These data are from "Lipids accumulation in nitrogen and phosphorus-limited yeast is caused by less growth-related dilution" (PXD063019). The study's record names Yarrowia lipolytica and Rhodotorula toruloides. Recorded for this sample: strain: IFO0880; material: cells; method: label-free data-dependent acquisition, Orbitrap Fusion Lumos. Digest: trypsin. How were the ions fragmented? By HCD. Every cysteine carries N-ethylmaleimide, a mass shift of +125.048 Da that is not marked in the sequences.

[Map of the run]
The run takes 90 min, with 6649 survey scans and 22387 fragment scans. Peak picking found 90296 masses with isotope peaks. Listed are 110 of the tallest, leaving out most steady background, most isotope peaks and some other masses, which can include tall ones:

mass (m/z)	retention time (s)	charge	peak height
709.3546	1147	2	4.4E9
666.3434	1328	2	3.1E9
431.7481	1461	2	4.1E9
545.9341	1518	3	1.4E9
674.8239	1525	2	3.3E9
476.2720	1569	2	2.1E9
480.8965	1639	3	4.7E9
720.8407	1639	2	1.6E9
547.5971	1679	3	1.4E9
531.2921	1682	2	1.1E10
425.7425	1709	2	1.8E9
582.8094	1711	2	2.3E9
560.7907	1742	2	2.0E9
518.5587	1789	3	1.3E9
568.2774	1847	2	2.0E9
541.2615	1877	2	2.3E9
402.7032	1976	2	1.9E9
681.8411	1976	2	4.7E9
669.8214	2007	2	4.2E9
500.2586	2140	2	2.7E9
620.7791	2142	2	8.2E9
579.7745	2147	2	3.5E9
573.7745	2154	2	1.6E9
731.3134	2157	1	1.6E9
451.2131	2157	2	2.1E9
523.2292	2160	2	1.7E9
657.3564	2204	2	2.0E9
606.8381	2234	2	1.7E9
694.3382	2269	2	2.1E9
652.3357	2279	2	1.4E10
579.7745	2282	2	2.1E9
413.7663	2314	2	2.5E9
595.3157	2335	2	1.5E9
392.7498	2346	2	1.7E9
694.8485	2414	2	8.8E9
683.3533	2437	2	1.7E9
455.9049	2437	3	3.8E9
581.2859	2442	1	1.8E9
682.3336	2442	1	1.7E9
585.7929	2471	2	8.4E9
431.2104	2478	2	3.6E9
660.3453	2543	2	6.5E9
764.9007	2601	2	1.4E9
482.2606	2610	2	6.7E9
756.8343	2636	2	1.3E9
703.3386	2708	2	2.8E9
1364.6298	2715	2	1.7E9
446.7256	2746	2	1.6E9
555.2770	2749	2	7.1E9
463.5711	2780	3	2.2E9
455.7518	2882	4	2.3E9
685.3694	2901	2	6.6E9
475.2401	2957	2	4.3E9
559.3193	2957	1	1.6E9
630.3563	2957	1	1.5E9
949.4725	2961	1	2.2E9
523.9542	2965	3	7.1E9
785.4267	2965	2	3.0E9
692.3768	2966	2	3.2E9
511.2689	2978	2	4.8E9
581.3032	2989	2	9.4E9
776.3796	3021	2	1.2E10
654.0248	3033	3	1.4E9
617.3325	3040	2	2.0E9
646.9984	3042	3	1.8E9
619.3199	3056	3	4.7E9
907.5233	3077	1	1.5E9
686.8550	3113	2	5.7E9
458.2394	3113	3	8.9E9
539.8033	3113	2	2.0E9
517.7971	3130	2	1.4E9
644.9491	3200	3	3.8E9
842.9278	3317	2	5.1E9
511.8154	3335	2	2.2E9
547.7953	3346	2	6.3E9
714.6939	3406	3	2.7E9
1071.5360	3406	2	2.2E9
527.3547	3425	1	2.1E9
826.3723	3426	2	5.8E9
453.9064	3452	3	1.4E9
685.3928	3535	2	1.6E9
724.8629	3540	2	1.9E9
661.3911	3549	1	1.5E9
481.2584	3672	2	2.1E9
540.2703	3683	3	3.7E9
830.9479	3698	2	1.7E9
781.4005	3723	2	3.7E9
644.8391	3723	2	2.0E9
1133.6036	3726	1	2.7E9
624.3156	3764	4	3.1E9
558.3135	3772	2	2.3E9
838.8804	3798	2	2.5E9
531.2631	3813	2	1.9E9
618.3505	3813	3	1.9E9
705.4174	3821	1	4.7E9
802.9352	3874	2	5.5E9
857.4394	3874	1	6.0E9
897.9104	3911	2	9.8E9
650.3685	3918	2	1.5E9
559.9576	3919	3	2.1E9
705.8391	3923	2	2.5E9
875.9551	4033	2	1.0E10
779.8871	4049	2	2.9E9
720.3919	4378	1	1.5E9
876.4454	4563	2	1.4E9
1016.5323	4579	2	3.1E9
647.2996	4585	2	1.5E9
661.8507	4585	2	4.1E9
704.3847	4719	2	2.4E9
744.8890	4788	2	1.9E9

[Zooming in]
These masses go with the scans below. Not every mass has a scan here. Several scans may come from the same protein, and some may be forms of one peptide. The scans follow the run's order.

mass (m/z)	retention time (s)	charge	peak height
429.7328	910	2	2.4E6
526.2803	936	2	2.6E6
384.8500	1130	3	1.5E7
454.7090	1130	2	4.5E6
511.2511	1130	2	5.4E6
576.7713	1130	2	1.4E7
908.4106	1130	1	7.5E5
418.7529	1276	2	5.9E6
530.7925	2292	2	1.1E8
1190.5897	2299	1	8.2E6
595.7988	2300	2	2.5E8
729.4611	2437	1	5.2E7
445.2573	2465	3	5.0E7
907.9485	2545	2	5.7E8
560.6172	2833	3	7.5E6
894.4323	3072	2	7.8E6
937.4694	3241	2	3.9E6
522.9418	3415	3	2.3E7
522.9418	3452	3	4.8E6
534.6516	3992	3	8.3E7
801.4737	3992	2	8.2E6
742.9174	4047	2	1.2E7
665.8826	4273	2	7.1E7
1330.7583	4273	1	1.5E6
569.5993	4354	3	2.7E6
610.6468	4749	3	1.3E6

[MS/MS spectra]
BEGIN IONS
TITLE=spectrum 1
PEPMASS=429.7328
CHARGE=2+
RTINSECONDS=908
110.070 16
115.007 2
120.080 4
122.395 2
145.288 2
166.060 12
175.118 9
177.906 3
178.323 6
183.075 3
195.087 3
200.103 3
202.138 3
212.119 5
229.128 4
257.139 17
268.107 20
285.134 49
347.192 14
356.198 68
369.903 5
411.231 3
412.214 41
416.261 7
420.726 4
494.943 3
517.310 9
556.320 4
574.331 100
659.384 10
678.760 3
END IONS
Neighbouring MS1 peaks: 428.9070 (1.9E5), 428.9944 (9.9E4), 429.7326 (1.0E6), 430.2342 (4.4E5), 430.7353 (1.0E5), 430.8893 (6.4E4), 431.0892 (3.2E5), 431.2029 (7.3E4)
Matches:
1. FHGTAVAR, 95%
Explained peaks: {"y1": 175.118, "y4": 416.261, "y5": 517.310, "y6": 574.331, "y7++": 356.198, "b2": 285.134, "y2-NH3": 229.128, "y6-H2O": 556.320, "y7-H2O++": 347.192, "a2": 257.139, "parent-H2O++": 420.726, "int. HG": 195.087, "imm H": 110.070, "imm F": 120.080}

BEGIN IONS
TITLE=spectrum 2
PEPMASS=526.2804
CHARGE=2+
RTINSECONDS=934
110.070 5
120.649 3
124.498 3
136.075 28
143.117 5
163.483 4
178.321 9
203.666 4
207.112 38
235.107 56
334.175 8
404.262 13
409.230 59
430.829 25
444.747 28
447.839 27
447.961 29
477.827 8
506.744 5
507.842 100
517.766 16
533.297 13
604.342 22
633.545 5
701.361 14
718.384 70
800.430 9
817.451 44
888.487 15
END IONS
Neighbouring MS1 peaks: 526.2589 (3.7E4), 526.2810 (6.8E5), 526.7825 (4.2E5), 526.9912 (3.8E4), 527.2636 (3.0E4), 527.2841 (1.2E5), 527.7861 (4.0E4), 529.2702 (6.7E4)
Matches:
1. YAVNAETRK, 99%
Explained peaks: {"y3": 404.262, "y5": 604.342, "y6": 718.384, "y7": 817.451, "y7++": 409.230, "y8": 888.487, "y8++": 444.747, "b2": 235.107, "b3": 334.175, "y6-NH3": 701.361, "y7-NH3": 800.430, "a2": 207.112, "parent-NH3++": 517.766, "imm Y": 136.075}

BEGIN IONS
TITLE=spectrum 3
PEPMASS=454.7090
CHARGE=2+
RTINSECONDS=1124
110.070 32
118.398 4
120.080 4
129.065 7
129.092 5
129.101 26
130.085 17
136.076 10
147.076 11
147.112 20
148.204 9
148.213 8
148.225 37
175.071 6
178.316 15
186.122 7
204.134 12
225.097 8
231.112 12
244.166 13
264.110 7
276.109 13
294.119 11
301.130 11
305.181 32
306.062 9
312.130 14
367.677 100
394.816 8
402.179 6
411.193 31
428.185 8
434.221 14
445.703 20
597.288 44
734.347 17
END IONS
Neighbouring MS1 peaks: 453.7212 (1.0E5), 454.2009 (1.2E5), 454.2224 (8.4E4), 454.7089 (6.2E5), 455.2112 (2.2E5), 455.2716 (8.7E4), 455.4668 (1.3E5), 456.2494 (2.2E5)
Matches:
1. SSHYETGK, 99%
Explained peaks: {"y1": 147.112, "y2": 204.134, "y3": 305.181, "y4": 434.221, "y5": 597.288, "y6": 734.347, "y6++": 367.677, "y7++": 411.193, "b2": 175.071, "b3": 312.130, "y1-H2O": 129.101, "y1-NH3": 130.085, "y2-H2O": 186.122, "b3-H2O": 294.119, "a2": 147.076, "parent-H2O++": 445.703, "int. SH": 225.097, "int. HY": 301.130, "imm H": 110.070, "imm Y": 136.076}

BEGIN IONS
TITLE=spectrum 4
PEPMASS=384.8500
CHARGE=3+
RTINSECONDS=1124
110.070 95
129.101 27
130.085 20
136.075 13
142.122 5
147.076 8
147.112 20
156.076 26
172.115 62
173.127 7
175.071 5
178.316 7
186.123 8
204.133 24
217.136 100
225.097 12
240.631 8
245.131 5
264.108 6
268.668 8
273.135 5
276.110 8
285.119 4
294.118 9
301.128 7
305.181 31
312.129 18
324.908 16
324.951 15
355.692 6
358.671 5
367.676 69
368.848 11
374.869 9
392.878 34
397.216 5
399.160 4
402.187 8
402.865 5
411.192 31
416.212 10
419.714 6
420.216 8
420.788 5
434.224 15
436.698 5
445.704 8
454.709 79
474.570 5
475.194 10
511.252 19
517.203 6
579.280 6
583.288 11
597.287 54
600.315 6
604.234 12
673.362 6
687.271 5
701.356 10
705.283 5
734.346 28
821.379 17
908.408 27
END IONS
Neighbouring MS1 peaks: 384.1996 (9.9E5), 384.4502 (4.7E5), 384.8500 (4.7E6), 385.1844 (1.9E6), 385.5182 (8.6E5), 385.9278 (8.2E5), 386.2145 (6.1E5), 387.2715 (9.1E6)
Against scan 3, this peptide measures about 244.12 Da heavier. The two peak together, so the shorter may have broken off the longer in the ion source. The peaks in common include that scan's y1, y2, y3, y4, y5, y6, y6++ and y7++.
Matches:
1. MISSHYETGK, 99%
Explained peaks: {"y1": 147.112, "y2": 204.133, "y3": 305.181, "y4": 434.224, "y5": 597.287, "y6": 734.346, "y6++": 367.676, "y7": 821.379, "y7++": 411.192, "y8": 908.408, "y8++": 454.709, "y9++": 511.252, "b2": 245.131, "y1-H2O": 129.101, "y1-NH3": 130.085, "y2-H2O": 186.123, "y4-H2O": 416.212, "y5-H2O": 579.280, "y6-H2O++": 358.671, "y7-H2O++": 402.187, "y8-H2O++": 445.704, "a2": 217.136, "int. SS-CO": 147.076, "int. SS": 175.071, "int. SH": 225.097, "int. HY-CO": 273.135, "int. SSH-H2O": 294.118, "int. HY": 301.128, "int. SSH": 312.129, "int. SSHY": 475.194, "int. SHYE": 517.203, "imm H": 110.070, "imm Y": 136.075}

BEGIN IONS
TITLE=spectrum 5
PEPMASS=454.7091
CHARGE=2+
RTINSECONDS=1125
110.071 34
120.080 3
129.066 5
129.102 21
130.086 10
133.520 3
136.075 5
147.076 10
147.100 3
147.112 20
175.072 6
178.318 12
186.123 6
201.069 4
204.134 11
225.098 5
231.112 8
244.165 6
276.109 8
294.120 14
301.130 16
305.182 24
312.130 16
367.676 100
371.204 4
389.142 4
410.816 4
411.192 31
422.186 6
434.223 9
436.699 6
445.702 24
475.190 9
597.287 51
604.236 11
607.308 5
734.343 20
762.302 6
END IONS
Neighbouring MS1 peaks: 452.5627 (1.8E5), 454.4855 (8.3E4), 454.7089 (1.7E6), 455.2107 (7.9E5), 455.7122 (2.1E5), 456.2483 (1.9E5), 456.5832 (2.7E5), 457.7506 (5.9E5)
Same precursor as scan 3 and at about the same time. Shared peaks include that scan's y1, y2, y3, y4, y5, y6, y6++ and y7++.
Matches:
1. SSHYETGK, 99%
Explained peaks: {"y1": 147.112, "y2": 204.134, "y3": 305.182, "y4": 434.223, "y5": 597.287, "y6": 734.343, "y6++": 367.676, "y7++": 411.192, "b2": 175.072, "b3": 312.130, "b4": 475.190, "b5": 604.236, "b7": 762.302, "y1-H2O": 129.102, "y1-NH3": 130.086, "y2-H2O": 186.123, "b3-H2O": 294.120, "a2": 147.076, "parent-H2O++": 445.702, "int. SH": 225.098, "int. HY": 301.130, "imm H": 110.071, "imm Y": 136.075}

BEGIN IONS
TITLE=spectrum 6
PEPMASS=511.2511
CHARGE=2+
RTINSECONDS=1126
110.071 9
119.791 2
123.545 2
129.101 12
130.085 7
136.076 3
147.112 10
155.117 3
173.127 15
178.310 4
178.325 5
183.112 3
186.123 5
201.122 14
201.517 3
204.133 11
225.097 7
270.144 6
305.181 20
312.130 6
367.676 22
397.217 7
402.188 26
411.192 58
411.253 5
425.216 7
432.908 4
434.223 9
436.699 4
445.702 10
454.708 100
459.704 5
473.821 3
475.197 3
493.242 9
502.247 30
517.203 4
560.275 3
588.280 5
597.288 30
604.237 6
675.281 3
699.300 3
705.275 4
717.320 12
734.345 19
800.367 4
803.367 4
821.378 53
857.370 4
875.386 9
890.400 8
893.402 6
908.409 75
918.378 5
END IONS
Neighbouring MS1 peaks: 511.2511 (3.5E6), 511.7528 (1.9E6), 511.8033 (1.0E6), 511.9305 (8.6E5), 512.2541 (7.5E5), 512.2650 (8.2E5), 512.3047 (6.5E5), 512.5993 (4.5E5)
Relative to scan 5, the neutral mass is about 113.08 Da heavier. The two peak together, so the shorter may have broken off the longer in the ion source. Shared peaks include that scan's y1, y2, y3, y4, y5, y6, y6++ and y7++. Moved by the same mass: scan 5's b3 to 425.216 (b4 here), b4 to 588.280 (b5 here), b5 to 717.320 (b6 here), b7 to 875.386 (b8 here).
Matches:
1. ISSHYETGK, 99%
Explained peaks: {"y1": 147.112, "y2": 204.133, "y3": 305.181, "y4": 434.223, "y5": 597.288, "y6": 734.345, "y6++": 367.676, "y7": 821.378, "y7++": 411.192, "y8": 908.409, "y8++": 454.708, "b2": 201.122, "b4": 425.216, "b5": 588.280, "b6": 717.320, "b8": 875.386, "y1-H2O": 129.101, "y1-NH3": 130.085, "y2-H2O": 186.123, "y7-H2O": 803.367, "y7-H2O++": 402.188, "y8-H2O": 890.400, "y8-H2O++": 445.702, "b2-H2O": 183.112, "b3-H2O": 270.144, "b8-H2O": 857.370, "a2": 173.127, "a4": 397.217, "parent-H2O++": 502.247, "int. SH": 225.097, "int. SSH": 312.130, "int. SHYE": 517.203, "imm H": 110.071, "imm Y": 136.076}

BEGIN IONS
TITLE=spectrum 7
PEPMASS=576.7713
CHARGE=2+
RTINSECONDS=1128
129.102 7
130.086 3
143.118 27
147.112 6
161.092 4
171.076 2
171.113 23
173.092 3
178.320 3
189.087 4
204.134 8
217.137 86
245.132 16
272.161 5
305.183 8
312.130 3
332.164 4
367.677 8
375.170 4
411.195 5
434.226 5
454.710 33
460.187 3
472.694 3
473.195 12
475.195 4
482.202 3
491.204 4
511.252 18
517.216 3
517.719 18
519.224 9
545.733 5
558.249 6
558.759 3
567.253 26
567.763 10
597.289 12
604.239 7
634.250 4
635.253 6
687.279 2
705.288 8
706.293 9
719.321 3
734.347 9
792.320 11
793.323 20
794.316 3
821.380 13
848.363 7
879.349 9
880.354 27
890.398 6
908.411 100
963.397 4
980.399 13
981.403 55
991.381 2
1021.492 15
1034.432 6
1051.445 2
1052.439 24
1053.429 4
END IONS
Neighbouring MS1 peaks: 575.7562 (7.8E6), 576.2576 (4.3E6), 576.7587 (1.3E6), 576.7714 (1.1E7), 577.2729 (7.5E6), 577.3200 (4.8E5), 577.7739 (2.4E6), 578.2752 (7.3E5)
Same neutral mass as scan 4, at another charge and at about the same time. Recurring here: scan 4's y5, y6, y6++, y7, y7++, y8, y8++ and y9++.
Matches:
1. MISSHYETGK, 99%
Explained peaks: {"y1": 147.112, "y2": 204.134, "y3": 305.183, "y4": 434.226, "y5": 597.289, "y6": 734.347, "y6++": 367.677, "y7": 821.380, "y7++": 411.195, "y8": 908.411, "y8++": 454.710, "y9": 1021.492, "y9++": 511.252, "b2": 245.132, "b3": 332.164, "b6": 719.321, "b7": 848.363, "y1-H2O": 129.102, "y1-NH3": 130.086, "y8-H2O": 890.398, "a2": 217.137, "parent-H2O++": 567.763, "int. SSH": 312.130, "int. SSHY": 475.195}
Probably mixed in: VATSSADGSCK, charge 2, m/z 575.76; its peaks: b2 171.113, b3 272.161, y2 375.170, y4 519.224, y5 634.250, y6 705.288, y7 792.320, y8 879.349, y9 980.399, y10 1051.445

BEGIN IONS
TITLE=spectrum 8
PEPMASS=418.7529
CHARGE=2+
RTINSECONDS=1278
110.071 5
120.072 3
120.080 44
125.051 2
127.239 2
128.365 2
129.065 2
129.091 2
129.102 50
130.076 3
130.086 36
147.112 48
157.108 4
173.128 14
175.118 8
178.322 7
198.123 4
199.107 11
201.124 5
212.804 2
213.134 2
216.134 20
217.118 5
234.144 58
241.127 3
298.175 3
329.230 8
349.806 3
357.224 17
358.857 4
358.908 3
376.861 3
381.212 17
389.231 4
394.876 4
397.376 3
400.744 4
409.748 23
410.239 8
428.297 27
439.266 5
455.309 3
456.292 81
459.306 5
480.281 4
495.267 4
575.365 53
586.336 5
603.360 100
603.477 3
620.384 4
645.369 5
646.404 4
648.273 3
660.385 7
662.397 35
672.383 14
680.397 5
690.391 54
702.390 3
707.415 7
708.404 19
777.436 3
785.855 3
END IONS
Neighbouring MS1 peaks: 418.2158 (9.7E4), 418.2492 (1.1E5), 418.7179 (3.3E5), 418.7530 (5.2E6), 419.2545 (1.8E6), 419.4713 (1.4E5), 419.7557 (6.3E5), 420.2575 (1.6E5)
Matches:
1. RTVVFSK, 90%
Explained peaks: {"y1": 147.112, "y2": 234.144, "y3": 381.212, "y4": 480.281, "y6": 680.397, "b3": 357.224, "b4": 456.292, "b5": 603.360, "b6": 690.391, "y1-H2O": 129.102, "y1-NH3": 130.086, "y2-H2O": 216.134, "y2-NH3": 217.118, "b2-NH3": 241.127, "b4-NH3": 439.266, "b5-NH3": 586.336, "b6-H2O": 672.383, "a3": 329.230, "a4": 428.297, "a5": 575.365, "a6": 662.397, "parent-H2O++": 409.748, "parent-NH3++": 410.239, "int. TV-CO": 173.128, "int. TV": 201.124, "imm F": 120.080}

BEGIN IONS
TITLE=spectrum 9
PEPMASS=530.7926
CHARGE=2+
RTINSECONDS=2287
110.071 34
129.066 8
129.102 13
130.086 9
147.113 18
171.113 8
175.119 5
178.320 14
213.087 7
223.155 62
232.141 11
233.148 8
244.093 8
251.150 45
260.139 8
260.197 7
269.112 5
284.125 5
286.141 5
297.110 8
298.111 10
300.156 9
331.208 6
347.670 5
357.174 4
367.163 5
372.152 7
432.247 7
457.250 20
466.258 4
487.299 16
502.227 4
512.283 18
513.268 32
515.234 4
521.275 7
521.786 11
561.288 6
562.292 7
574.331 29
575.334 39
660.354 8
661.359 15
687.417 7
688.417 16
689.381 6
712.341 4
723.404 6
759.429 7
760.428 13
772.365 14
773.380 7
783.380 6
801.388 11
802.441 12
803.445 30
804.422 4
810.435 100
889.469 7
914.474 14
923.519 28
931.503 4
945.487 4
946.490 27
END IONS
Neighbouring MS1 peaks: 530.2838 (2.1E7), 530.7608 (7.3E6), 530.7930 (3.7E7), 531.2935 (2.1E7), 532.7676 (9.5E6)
Matches:
1. HISGFTSALK, 99%
Explained peaks: {"y1": 147.113, "y2": 260.197, "y7": 723.404, "y8": 810.435, "y9": 923.519, "b2": 251.150, "b8": 801.388, "b9": 914.474, "y1-H2O": 129.102, "y1-NH3": 130.086, "b7-H2O": 712.341, "b8-H2O": 783.380, "a2": 223.155, "parent-H2O++": 521.786, "imm H": 110.071}
Probably mixed in: GAQDLSGVVGR, charge 2, m/z 529.78; its peaks: b2 129.066, y1 175.119, y2 232.141, y3 331.208, b4 372.152, y5 487.299, y6 574.331, y7 687.417, y8 802.441

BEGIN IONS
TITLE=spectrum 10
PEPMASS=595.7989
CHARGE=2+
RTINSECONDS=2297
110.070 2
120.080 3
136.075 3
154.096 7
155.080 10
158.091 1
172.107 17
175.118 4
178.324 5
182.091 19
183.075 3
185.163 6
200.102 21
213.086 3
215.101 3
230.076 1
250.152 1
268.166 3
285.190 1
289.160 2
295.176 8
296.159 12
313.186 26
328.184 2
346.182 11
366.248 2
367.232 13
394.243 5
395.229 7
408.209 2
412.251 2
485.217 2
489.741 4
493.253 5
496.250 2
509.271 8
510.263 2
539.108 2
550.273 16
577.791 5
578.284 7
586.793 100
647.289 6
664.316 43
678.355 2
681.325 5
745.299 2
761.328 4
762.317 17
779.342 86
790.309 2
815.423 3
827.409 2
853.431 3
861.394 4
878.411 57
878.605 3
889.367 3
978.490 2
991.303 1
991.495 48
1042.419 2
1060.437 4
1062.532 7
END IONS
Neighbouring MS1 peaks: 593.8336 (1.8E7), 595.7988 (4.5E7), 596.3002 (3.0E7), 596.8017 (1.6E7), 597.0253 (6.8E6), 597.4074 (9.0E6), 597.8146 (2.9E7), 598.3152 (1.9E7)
Matches:
1. QALVDNGFGNR, 99%
Explained peaks: {"y1": 175.118, "y2": 289.160, "y3": 346.182, "y4": 493.253, "y5": 550.273, "y6": 664.316, "y7": 779.342, "y8": 878.411, "y9": 991.495, "y9++": 496.250, "y10": 1062.532, "b2": 200.102, "b3": 313.186, "b4": 412.251, "y1-NH3": 158.091, "y6-NH3": 647.289, "y7-H2O": 761.328, "y7-NH3": 762.317, "y8-NH3": 861.394, "b2-H2O": 182.091, "b2-NH3": 183.075, "b3-H2O": 295.176, "b3-NH3": 296.159, "b4-H2O": 394.243, "b4-NH3": 395.229, "b5-H2O": 509.271, "b7-NH3": 681.325, "b8-H2O": 827.409, "a2": 172.107, "a3": 285.190, "parent-H2O++": 586.793, "int. VD": 215.101, "int. DN": 230.076, "int. LVD": 328.184, "imm F": 120.080}

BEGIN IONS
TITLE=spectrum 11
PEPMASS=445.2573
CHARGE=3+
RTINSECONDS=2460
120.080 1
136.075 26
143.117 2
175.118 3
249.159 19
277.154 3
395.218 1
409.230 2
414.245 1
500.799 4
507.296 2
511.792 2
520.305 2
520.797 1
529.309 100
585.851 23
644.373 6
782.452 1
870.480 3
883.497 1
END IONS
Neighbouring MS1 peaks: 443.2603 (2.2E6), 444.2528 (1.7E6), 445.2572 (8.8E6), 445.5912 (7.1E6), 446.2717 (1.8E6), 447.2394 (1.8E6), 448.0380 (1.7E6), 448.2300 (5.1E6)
Matches:
1. YLGISRPTVATR, 90%
Explained peaks: {"y1": 175.118, "y6": 644.373, "y9++": 500.799, "y10++": 529.309, "y11++": 585.851, "b2": 277.154, "y10-H2O++": 520.305, "b8-H2O": 870.480, "b10-H2O++": 520.797, "a2": 249.159, "int. GISR": 414.245, "imm Y": 136.075}

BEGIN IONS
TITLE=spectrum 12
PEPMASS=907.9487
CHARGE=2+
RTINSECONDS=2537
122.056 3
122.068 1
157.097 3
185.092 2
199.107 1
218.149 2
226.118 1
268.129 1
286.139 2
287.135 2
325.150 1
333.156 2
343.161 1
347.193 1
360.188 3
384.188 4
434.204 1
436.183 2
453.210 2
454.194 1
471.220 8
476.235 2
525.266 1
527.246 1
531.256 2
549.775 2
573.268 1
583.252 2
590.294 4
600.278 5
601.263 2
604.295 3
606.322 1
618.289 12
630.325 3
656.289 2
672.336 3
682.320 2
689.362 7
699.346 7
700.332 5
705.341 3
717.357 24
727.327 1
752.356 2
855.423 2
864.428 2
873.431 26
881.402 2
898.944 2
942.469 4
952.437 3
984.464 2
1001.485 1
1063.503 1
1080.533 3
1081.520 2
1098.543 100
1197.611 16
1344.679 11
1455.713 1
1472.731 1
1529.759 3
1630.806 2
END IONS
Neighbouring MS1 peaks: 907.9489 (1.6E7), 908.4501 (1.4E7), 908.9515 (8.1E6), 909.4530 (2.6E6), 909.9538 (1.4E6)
Matches:
1. SPTGQFVPQPATQEEAK, 99%
Explained peaks: {"y2": 218.149, "y3": 347.193, "y4": 476.235, "y5": 604.295, "y6": 705.341, "y8": 873.431, "y9": 1001.485, "y10": 1098.543, "y10++": 549.775, "y11": 1197.611, "y12": 1344.679, "y13": 1472.731, "y14": 1529.759, "y15": 1630.806, "y16++": 864.428, "b2": 185.092, "b3": 286.139, "b4": 343.161, "b5": 471.220, "b6": 618.289, "b7": 717.357, "b9": 942.469, "y8-H2O": 855.423, "y9-NH3": 984.464, "y10-H2O": 1080.533, "y10-NH3": 1081.520, "y13-NH3": 1455.713, "b3-H2O": 268.129, "b4-H2O": 325.150, "b5-H2O": 453.210, "b5-NH3": 454.194, "b6-H2O": 600.278, "b6-NH3": 601.263, "b7-H2O": 699.346, "b7-NH3": 700.332, "a2": 157.097, "a6": 590.294, "a7": 689.362, "parent-H2O++": 898.944, "int. PT": 199.107, "int. PQ": 226.118, "int. TGQ": 287.135, "int. GQF": 333.156, "int. PTGQ": 384.188, "int. TGQF": 434.204, "int. PATQE": 527.246, "int. PTGQF": 531.256, "int. PTGQFV": 630.325, "int. PATQEE": 656.289}

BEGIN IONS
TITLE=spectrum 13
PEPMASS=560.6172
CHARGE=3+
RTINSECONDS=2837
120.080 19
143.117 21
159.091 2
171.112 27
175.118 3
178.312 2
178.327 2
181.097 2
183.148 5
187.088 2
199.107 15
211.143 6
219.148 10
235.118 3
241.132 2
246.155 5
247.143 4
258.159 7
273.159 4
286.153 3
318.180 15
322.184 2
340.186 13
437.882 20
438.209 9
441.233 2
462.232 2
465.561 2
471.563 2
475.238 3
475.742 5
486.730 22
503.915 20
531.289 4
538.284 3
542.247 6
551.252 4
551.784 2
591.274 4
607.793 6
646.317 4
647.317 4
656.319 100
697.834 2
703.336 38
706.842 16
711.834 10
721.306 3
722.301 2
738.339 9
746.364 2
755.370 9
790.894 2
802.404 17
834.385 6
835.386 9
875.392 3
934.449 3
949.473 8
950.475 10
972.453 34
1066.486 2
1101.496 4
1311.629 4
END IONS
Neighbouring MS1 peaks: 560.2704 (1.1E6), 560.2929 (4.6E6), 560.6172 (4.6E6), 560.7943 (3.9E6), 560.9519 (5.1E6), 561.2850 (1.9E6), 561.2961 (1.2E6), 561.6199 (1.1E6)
Matches:
1. VAPTPLEPHFESEAR, 99%
Explained peaks: {"y1": 175.118, "y2": 246.155, "y4": 462.232, "y5": 591.274, "y6": 738.339, "y7": 875.392, "y7++": 438.209, "y8": 972.453, "y8++": 486.730, "y9": 1101.496, "y9++": 551.252, "y10++": 607.793, "y11": 1311.629, "y11++": 656.319, "y12++": 706.842, "y12+++": 471.563, "y13++": 755.370, "y13+++": 503.915, "y14++": 790.894, "b2": 171.112, "y6-NH3": 721.306, "y9-H2O++": 542.247, "y11-H2O++": 647.317, "y12-H2O++": 697.834, "y13-H2O++": 746.364, "a2": 143.117, "int. PT-H2O": 181.097, "int. PL-CO": 183.148, "int. PT": 199.107, "int. PL": 211.143, "int. PH": 235.118, "int. PLE": 340.186, "int. TPLE": 441.233, "int. PTPLE": 538.284, "imm F": 120.080}
Probably mixed in: GIFVGDEQVR, charge 2, m/z 560.29; its peaks: b3 318.180, y4 531.289, y5 646.317, y6 703.336, y7 802.404, y8 949.473

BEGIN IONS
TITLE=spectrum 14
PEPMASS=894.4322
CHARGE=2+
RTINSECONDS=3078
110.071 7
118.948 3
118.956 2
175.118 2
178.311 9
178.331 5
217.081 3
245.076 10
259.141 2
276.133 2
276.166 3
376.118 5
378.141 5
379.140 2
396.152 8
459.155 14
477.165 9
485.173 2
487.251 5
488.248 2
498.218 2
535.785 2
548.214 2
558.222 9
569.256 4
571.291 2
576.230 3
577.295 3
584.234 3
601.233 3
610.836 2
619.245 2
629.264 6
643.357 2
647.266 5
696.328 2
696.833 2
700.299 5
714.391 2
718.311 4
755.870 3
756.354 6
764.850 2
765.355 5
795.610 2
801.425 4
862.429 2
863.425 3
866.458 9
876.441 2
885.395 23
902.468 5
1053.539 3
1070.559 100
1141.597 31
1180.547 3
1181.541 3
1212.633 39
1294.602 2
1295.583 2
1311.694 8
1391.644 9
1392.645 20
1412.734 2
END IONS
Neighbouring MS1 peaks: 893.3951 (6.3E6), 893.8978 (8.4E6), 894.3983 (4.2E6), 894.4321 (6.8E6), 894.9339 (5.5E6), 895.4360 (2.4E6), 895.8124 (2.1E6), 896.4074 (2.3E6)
Matches:
1. DEMTVAAPATSASGPLNR, 99%
Explained peaks: {"y1": 175.118, "y6": 643.357, "y7": 714.391, "y8": 801.425, "y9": 902.468, "y10++": 487.251, "y11": 1070.559, "y11++": 535.785, "y12": 1141.597, "y12++": 571.291, "y13": 1212.633, "y14": 1311.694, "y15": 1412.734, "b2": 245.076, "b3": 376.118, "b4": 477.165, "b5": 576.230, "b6": 647.266, "b7": 718.311, "y11-NH3": 1053.539, "b4-H2O": 459.155, "b5-H2O": 558.222, "b6-H2O": 629.264, "b7-H2O": 700.299, "a2": 217.081}

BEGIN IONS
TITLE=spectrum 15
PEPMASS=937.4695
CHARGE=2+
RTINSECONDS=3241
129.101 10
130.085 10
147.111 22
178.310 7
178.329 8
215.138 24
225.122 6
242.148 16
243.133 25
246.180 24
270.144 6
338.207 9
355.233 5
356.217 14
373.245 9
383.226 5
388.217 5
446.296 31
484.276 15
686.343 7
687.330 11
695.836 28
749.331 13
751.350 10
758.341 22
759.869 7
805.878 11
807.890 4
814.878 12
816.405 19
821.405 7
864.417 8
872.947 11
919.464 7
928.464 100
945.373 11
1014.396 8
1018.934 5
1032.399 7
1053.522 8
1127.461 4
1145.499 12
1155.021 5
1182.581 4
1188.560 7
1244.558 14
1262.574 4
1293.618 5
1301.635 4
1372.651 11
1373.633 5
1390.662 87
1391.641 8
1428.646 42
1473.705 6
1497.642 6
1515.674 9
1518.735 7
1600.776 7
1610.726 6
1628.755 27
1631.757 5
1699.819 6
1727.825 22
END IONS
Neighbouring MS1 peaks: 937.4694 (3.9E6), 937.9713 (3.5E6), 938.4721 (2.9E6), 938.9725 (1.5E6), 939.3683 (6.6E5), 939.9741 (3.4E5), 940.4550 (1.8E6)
Matches:
1. EILQPGGSRDEMDSLVK, 99%
Explained peaks: {"y1": 147.111, "y2": 246.180, "y4": 446.296, "y7": 821.405, "y12": 1293.618, "y13": 1390.662, "y13++": 695.836, "y14": 1518.735, "y14++": 759.869, "y15++": 816.405, "y16++": 872.947, "b2": 243.133, "b3": 356.217, "b4": 484.276, "b10": 1053.522, "b11": 1182.581, "b13": 1428.646, "b14": 1515.674, "b14++": 758.341, "b15": 1628.755, "b15++": 814.878, "b16": 1727.825, "b16++": 864.417, "y1-H2O": 129.101, "y1-NH3": 130.085, "y13-H2O": 1372.651, "y13-NH3": 1373.633, "y13-NH3++": 687.330, "y14-NH3++": 751.350, "y15-NH3++": 807.890, "b2-H2O": 225.122, "b3-H2O": 338.207, "b14-H2O": 1497.642, "b14-H2O++": 749.331, "b15-H2O": 1610.726, "b15-H2O++": 805.878, "a2": 215.138, "a16": 1699.819, "parent-H2O++": 928.464, "int. LQ": 242.148, "int. ILQ": 355.233}

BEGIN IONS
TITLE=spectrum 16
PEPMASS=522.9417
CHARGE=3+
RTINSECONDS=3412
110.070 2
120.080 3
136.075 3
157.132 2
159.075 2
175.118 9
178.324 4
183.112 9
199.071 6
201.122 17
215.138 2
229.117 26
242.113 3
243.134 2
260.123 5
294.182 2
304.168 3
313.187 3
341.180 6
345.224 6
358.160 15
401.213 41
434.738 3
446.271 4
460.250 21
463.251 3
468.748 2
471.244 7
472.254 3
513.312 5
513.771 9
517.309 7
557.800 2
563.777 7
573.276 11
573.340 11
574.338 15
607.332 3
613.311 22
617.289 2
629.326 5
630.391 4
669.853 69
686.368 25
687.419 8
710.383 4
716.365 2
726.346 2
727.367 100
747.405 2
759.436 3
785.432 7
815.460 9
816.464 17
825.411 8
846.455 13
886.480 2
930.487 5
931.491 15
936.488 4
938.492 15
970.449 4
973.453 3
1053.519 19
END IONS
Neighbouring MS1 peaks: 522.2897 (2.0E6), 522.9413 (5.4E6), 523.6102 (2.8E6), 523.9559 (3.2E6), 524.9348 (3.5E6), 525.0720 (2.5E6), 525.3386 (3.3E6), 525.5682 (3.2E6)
Matches:
1. IDIVRPEDLDPER, 99%
Explained peaks: {"y1": 175.118, "y3": 401.213, "y5": 629.326, "y8": 970.449, "y9++": 563.777, "y10++": 613.311, "y11++": 669.853, "y12++": 727.367, "b2": 229.117, "b8": 938.492, "y6-H2O": 726.346, "a2": 201.122, "int. EDL": 358.160}

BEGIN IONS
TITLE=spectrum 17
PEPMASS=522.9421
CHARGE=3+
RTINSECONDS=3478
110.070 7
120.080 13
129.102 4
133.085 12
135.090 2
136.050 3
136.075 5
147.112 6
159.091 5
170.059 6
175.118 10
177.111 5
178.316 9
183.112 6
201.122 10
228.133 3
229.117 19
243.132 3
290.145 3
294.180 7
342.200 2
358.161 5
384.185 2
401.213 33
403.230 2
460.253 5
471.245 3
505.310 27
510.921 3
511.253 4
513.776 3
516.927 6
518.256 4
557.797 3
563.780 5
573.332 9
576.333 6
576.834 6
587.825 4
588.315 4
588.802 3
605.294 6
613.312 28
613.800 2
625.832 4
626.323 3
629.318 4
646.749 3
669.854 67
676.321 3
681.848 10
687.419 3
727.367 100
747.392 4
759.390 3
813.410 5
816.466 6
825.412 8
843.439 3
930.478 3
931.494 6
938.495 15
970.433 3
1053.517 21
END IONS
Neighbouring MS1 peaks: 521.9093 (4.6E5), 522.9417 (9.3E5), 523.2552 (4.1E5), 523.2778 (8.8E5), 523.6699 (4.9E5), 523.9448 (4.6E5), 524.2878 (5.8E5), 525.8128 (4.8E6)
The same precursor as scan 16. Recurring here: scan 16's y1, y3, y5, y8, y9++, y10++, y11++ and y12++.
Matches:
1. IDIVRPEDLDPER, 99%
Explained peaks: {"y1": 175.118, "y3": 401.213, "y5": 629.318, "y8": 970.433, "y9++": 563.780, "y10++": 613.312, "y11++": 669.854, "y12++": 727.367, "b2": 229.117, "b3": 342.200, "b8": 938.495, "y3-NH3": 384.185, "b7-H2O++": 403.230, "a2": 201.122, "int. EDL": 358.161}

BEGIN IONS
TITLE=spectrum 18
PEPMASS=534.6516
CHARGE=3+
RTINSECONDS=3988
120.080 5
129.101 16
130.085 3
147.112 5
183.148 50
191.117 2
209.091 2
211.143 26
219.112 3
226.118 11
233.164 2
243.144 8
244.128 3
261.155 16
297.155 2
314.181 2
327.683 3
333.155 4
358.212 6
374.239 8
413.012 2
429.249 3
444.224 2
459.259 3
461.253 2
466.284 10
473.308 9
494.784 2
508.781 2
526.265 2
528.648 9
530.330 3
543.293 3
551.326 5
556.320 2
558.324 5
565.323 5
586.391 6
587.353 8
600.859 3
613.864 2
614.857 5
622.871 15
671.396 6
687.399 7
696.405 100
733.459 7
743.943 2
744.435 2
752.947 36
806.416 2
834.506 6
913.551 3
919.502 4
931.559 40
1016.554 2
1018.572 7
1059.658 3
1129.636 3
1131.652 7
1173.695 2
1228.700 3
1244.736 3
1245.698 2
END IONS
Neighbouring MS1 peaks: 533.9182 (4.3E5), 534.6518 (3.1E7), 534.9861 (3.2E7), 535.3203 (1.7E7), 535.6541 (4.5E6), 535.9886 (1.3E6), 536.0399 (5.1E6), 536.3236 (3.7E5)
Matches:
1. PLFANKPTFIVINK, 99%
Explained peaks: {"y1": 147.112, "y2": 261.155, "y3": 374.239, "y4": 473.308, "y5": 586.391, "y6": 733.459, "y7": 834.506, "y8": 931.559, "y8++": 466.284, "y9": 1059.658, "y9++": 530.330, "y10": 1173.695, "y10++": 587.353, "y11": 1244.736, "y11++": 622.871, "y12++": 696.405, "y13++": 752.947, "b2": 211.143, "b3": 358.212, "b4": 429.249, "b5": 543.293, "b9": 1016.554, "b9++": 508.781, "b10": 1129.636, "b10++": 565.323, "b11": 1228.700, "b11++": 614.857, "y1-H2O": 129.101, "y1-NH3": 130.085, "y2-H2O": 243.144, "y2-NH3": 244.128, "y8-H2O": 913.551, "y11-H2O++": 613.864, "y12-H2O++": 687.399, "y13-H2O++": 743.943, "y13-NH3++": 744.435, "b5-NH3": 526.265, "b6-NH3++": 327.683, "b10-H2O++": 556.320, "a2": 183.148, "parent-H2O+++": 528.648, "int. FA-CO": 191.117, "int. FA": 219.112, "int. ANK": 314.181, "int. FAN": 333.155, "int. PTFI": 459.259, "int. FANK": 461.253, "int. PTFIV": 558.324, "imm F": 120.080}

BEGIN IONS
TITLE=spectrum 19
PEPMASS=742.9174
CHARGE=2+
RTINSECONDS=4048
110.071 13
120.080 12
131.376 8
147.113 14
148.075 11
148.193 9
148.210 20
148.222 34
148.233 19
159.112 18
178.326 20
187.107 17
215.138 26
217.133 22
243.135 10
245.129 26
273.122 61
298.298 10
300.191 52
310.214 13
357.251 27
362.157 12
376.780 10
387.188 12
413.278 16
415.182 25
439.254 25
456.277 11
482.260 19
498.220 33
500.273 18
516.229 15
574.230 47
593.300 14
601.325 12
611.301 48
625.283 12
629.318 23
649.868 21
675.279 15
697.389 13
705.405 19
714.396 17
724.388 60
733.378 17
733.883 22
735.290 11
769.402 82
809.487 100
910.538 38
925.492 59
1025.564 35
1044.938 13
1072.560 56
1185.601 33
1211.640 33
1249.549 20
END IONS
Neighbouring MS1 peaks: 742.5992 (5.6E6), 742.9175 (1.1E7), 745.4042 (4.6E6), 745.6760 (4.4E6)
Matches:
1. SVILFGVPLHM[+15.9949]QK, 99%
Explained peaks: {"y1": 147.113, "y6": 769.402, "y8": 925.492, "y9": 1072.560, "y11++": 649.868, "b2": 187.107, "b3": 300.191, "b4": 413.278, "y6-CH4SO": 705.405, "a2": 159.112, "int. VPL": 310.214, "imm H": 110.071, "imm F": 120.080}

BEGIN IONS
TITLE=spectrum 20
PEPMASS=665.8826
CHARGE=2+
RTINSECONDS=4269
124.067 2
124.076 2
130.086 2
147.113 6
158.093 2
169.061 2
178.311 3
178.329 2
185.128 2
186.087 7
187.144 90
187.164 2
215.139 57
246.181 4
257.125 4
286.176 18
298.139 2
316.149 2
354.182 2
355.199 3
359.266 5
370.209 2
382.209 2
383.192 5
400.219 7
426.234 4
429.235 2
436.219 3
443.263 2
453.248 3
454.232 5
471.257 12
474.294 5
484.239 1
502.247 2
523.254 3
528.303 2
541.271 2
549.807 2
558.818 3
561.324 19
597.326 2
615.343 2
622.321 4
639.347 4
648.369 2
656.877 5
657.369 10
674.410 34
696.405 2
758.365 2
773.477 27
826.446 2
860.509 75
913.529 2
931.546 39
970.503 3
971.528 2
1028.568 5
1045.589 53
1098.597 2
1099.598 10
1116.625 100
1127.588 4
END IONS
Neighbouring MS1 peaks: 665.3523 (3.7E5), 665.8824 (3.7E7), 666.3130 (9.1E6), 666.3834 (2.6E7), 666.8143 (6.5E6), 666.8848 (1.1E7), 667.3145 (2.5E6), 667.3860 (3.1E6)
Matches:
1. TLANASVLSDIVK, 99%
Explained peaks: {"y1": 147.113, "y2": 246.181, "y3": 359.266, "y4": 474.294, "y5": 561.324, "y6": 674.410, "y7": 773.477, "y8": 860.509, "y9": 931.546, "y10": 1045.589, "y11": 1116.625, "y11++": 558.818, "b2": 215.139, "b3": 286.176, "b4": 400.219, "b5": 471.257, "y1-NH3": 130.086, "y9-H2O": 913.529, "y10-NH3": 1028.568, "y11-NH3": 1099.598, "y11-H2O++": 549.807, "b4-H2O": 382.209, "b4-NH3": 383.192, "b5-H2O": 453.248, "b5-NH3": 454.232, "b7-H2O": 639.347, "a2": 187.144, "a5": 443.263, "parent-H2O++": 656.877, "int. AN-CO": 158.093, "int. LA": 185.128, "int. AN": 186.087, "int. ANA": 257.125, "int. LSD-H2O": 298.139, "int. LSD": 316.149, "int. LANA": 370.209, "int. LSDI": 429.235}

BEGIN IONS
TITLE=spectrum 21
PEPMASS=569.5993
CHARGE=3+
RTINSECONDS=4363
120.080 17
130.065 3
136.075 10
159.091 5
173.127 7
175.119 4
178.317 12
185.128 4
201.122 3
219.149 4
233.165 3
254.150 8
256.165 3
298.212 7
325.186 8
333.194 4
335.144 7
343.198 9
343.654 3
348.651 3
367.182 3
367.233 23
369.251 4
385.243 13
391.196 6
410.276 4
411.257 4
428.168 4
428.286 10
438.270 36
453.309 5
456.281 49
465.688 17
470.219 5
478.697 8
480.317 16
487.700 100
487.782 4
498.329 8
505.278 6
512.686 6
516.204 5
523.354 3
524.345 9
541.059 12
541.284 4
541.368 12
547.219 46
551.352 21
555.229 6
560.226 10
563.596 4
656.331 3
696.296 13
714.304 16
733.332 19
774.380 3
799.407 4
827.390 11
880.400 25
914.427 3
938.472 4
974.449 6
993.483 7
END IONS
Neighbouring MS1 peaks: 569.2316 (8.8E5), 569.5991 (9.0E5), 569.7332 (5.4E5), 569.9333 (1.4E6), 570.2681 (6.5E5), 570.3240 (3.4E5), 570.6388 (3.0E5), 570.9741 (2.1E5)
Matches:
1. DERDPTLFCTAWK, 99%
Explained peaks: {"y2": 333.194, "y4": 505.278, "y5": 733.332, "y6": 880.400, "y7": 993.483, "b4": 516.204, "b6": 714.304, "b7": 827.390, "b8": 974.449, "b6-H2O": 696.296, "b6-H2O++": 348.651, "parent-H2O+++": 563.596, "imm F": 120.080, "imm W": 159.091}

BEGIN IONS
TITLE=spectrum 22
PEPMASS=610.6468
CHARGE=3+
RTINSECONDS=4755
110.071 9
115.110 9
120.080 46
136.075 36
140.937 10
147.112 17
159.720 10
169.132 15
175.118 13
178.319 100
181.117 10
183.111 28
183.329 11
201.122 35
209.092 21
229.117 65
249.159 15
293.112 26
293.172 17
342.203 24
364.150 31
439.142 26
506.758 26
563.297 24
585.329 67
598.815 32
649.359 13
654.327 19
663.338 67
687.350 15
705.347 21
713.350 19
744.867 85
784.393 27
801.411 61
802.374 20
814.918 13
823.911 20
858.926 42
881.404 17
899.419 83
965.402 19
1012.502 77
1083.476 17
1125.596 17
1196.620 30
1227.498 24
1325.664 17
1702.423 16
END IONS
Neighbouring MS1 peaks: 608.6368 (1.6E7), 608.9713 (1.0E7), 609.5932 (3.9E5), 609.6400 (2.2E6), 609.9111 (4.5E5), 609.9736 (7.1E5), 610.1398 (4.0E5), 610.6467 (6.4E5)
Matches:
1. LDIYEALLDAQAHTEK, 99%
Explained peaks: {"y1": 147.112, "y6": 713.350, "y7": 784.393, "y8": 899.419, "y9": 1012.502, "y9++": 506.758, "y10": 1125.596, "y10++": 563.297, "y11": 1196.620, "y11++": 598.815, "y12": 1325.664, "y12++": 663.338, "y13++": 744.867, "y14++": 801.411, "y15++": 858.926, "b2": 229.117, "b3": 342.203, "b6": 705.347, "y8-H2O": 881.404, "y12-H2O++": 654.327, "a2": 201.122, "int. YE": 293.112, "int. YEA": 364.150, "imm H": 110.071, "imm Y": 136.075}

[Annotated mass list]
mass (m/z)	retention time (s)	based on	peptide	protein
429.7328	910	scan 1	FHGTAVAR	BY PROTMAP: gi|342319282|gb|EGU11231.1| Metallopeptidase MepB [Rhodotorula glutinis ATCC 204091] (A0A0K3C5I1)
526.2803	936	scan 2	YAVNAETRK	BY PROTMAP: gi|342319282|gb|EGU11231.1| Metallopeptidase MepB [Rhodotorula glutinis ATCC 204091] (A0A0K3C5I1)
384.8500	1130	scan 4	MISSHYETGK	BY PROTMAP: gi|342319282|gb|EGU11231.1| Metallopeptidase MepB [Rhodotorula glutinis ATCC 204091] (A0A0K3C5I1)
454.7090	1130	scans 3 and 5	SSHYETGK	BY PROTMAP: gi|342319282|gb|EGU11231.1| Metallopeptidase MepB [Rhodotorula glutinis ATCC 204091] (A0A0K3C5I1)
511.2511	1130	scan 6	ISSHYETGK	BY PROTMAP: gi|342319282|gb|EGU11231.1| Metallopeptidase MepB [Rhodotorula glutinis ATCC 204091] (A0A0K3C5I1)
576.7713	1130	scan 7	MISSHYETGK	BY PROTMAP: gi|342319282|gb|EGU11231.1| Metallopeptidase MepB [Rhodotorula glutinis ATCC 204091] (A0A0K3C5I1)
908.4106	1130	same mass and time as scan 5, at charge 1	SSHYETGK	BY PROTMAP: gi|342319282|gb|EGU11231.1| Metallopeptidase MepB [Rhodotorula glutinis ATCC 204091] (A0A0K3C5I1)
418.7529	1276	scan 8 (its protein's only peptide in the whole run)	RTVVFSK	glutathione peroxidase (A0A061ARW1) (rests on one peptide)
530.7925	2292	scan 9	HISGFTSALK	RNB domain-containing protein (A0A0K3CB78)
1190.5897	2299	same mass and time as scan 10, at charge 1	QALVDNGFGNR	Delta-aminolevulinic acid dehydratase (A0A0K3CBJ4)
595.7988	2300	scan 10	QALVDNGFGNR	Delta-aminolevulinic acid dehydratase (A0A0K3CBJ4)
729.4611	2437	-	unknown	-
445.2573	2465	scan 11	YLGISRPTVATR	RNB domain-containing protein (A0A0K3CB78)
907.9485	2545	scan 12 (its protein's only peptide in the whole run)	SPTGQFVPQPATQEEAK	NADH dehydrogenase [ubiquinone] 1 beta subcomplex subunit 7 (A0A0K3CDA9) (rests on one peptide)
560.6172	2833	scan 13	VAPTPLEPHFESEAR	RNB domain-containing protein (A0A0K3CB78)
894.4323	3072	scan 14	DEMTVAAPATSASGPLNR	peptidylprolyl isomerase (A0A0K3CM53)
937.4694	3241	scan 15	EILQPGGSRDEMDSLVK	BY PROTMAP: gi|342319282|gb|EGU11231.1| Metallopeptidase MepB [Rhodotorula glutinis ATCC 204091] (A0A0K3C5I1)
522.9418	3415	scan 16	IDIVRPEDLDPER	BY PROTMAP: gi|342321539|gb|EGU13472.1| GTP binding protein 4 [Rhodotorula glutinis ATCC 204091] (A0A0K3CHX8)
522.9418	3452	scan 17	IDIVRPEDLDPER	BY PROTMAP: gi|342321539|gb|EGU13472.1| GTP binding protein 4 [Rhodotorula glutinis ATCC 204091] (A0A0K3CHX8)
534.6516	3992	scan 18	PLFANKPTFIVINK	BY PROTMAP: gi|342321539|gb|EGU13472.1| GTP binding protein 4 [Rhodotorula glutinis ATCC 204091] (A0A0K3CHX8)
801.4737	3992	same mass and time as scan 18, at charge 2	PLFANKPTFIVINK	BY PROTMAP: gi|342321539|gb|EGU13472.1| GTP binding protein 4 [Rhodotorula glutinis ATCC 204091] (A0A0K3CHX8)
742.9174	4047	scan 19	SVILFGVPLHM[+15.9949]QK	Delta-aminolevulinic acid dehydratase (A0A0K3CBJ4)
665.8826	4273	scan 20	TLANASVLSDIVK	BY PROTMAP: gi|342319282|gb|EGU11231.1| Metallopeptidase MepB [Rhodotorula glutinis ATCC 204091] (A0A0K3C5I1)
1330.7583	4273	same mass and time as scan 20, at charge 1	TLANASVLSDIVK	BY PROTMAP: gi|342319282|gb|EGU11231.1| Metallopeptidase MepB [Rhodotorula glutinis ATCC 204091] (A0A0K3C5I1)
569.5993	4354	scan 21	DERDPTLFCTAWK	peptidylprolyl isomerase (A0A0K3CM53)
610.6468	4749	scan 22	LDIYEALLDAQAHTEK	BY PROTMAP: gi|342319282|gb|EGU11231.1| Metallopeptidase MepB [Rhodotorula glutinis ATCC 204091] (A0A0K3C5I1)

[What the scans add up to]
- Scans 1, 2, 3, 4, 5, 6, 7, 15, 20 and 22: 8 peptides of BY PROTMAP: gi|342319282|gb|EGU11231.1| Metallopeptidase MepB [Rhodotorula glutinis ATCC 204091] (FGENESH: predicted gene_1.795, A0A0K3C5I1). These scans cover residues 172-187, 291-299, 309-321, 560-567, 589-598 and 717-733 of its 1268 residues.
- Scans 9, 11 and 13: 3 peptides of RNB domain-containing protein (FGENESH: predicted gene_3.87, A0A0K3CB78). These scans cover residues 365-376, 820-834 and 997-1006 of its 1128 residues.
- Scans 10 and 19: 2 peptides of Delta-aminolevulinic acid dehydratase (FGENESH: predicted gene_3.570, A0A0K3CBJ4). These scans cover residues 80-92 and 197-207 of its 1732 residues.
- Scans 14 and 21: 2 peptides of peptidylprolyl isomerase (FGENESH: predicted gene_14.150, A0A0K3CM53). These scans cover residues 466-478 and 507-524 of its 677 residues.
- Scans 16, 17 and 18: 2 peptides of BY PROTMAP: gi|342321539|gb|EGU13472.1| GTP binding protein 4 [Rhodotorula glutinis ATCC 204091] (FGENESH: predicted gene_8.279, A0A0K3CHX8). These scans cover residues 277-303 of its 1007 residues.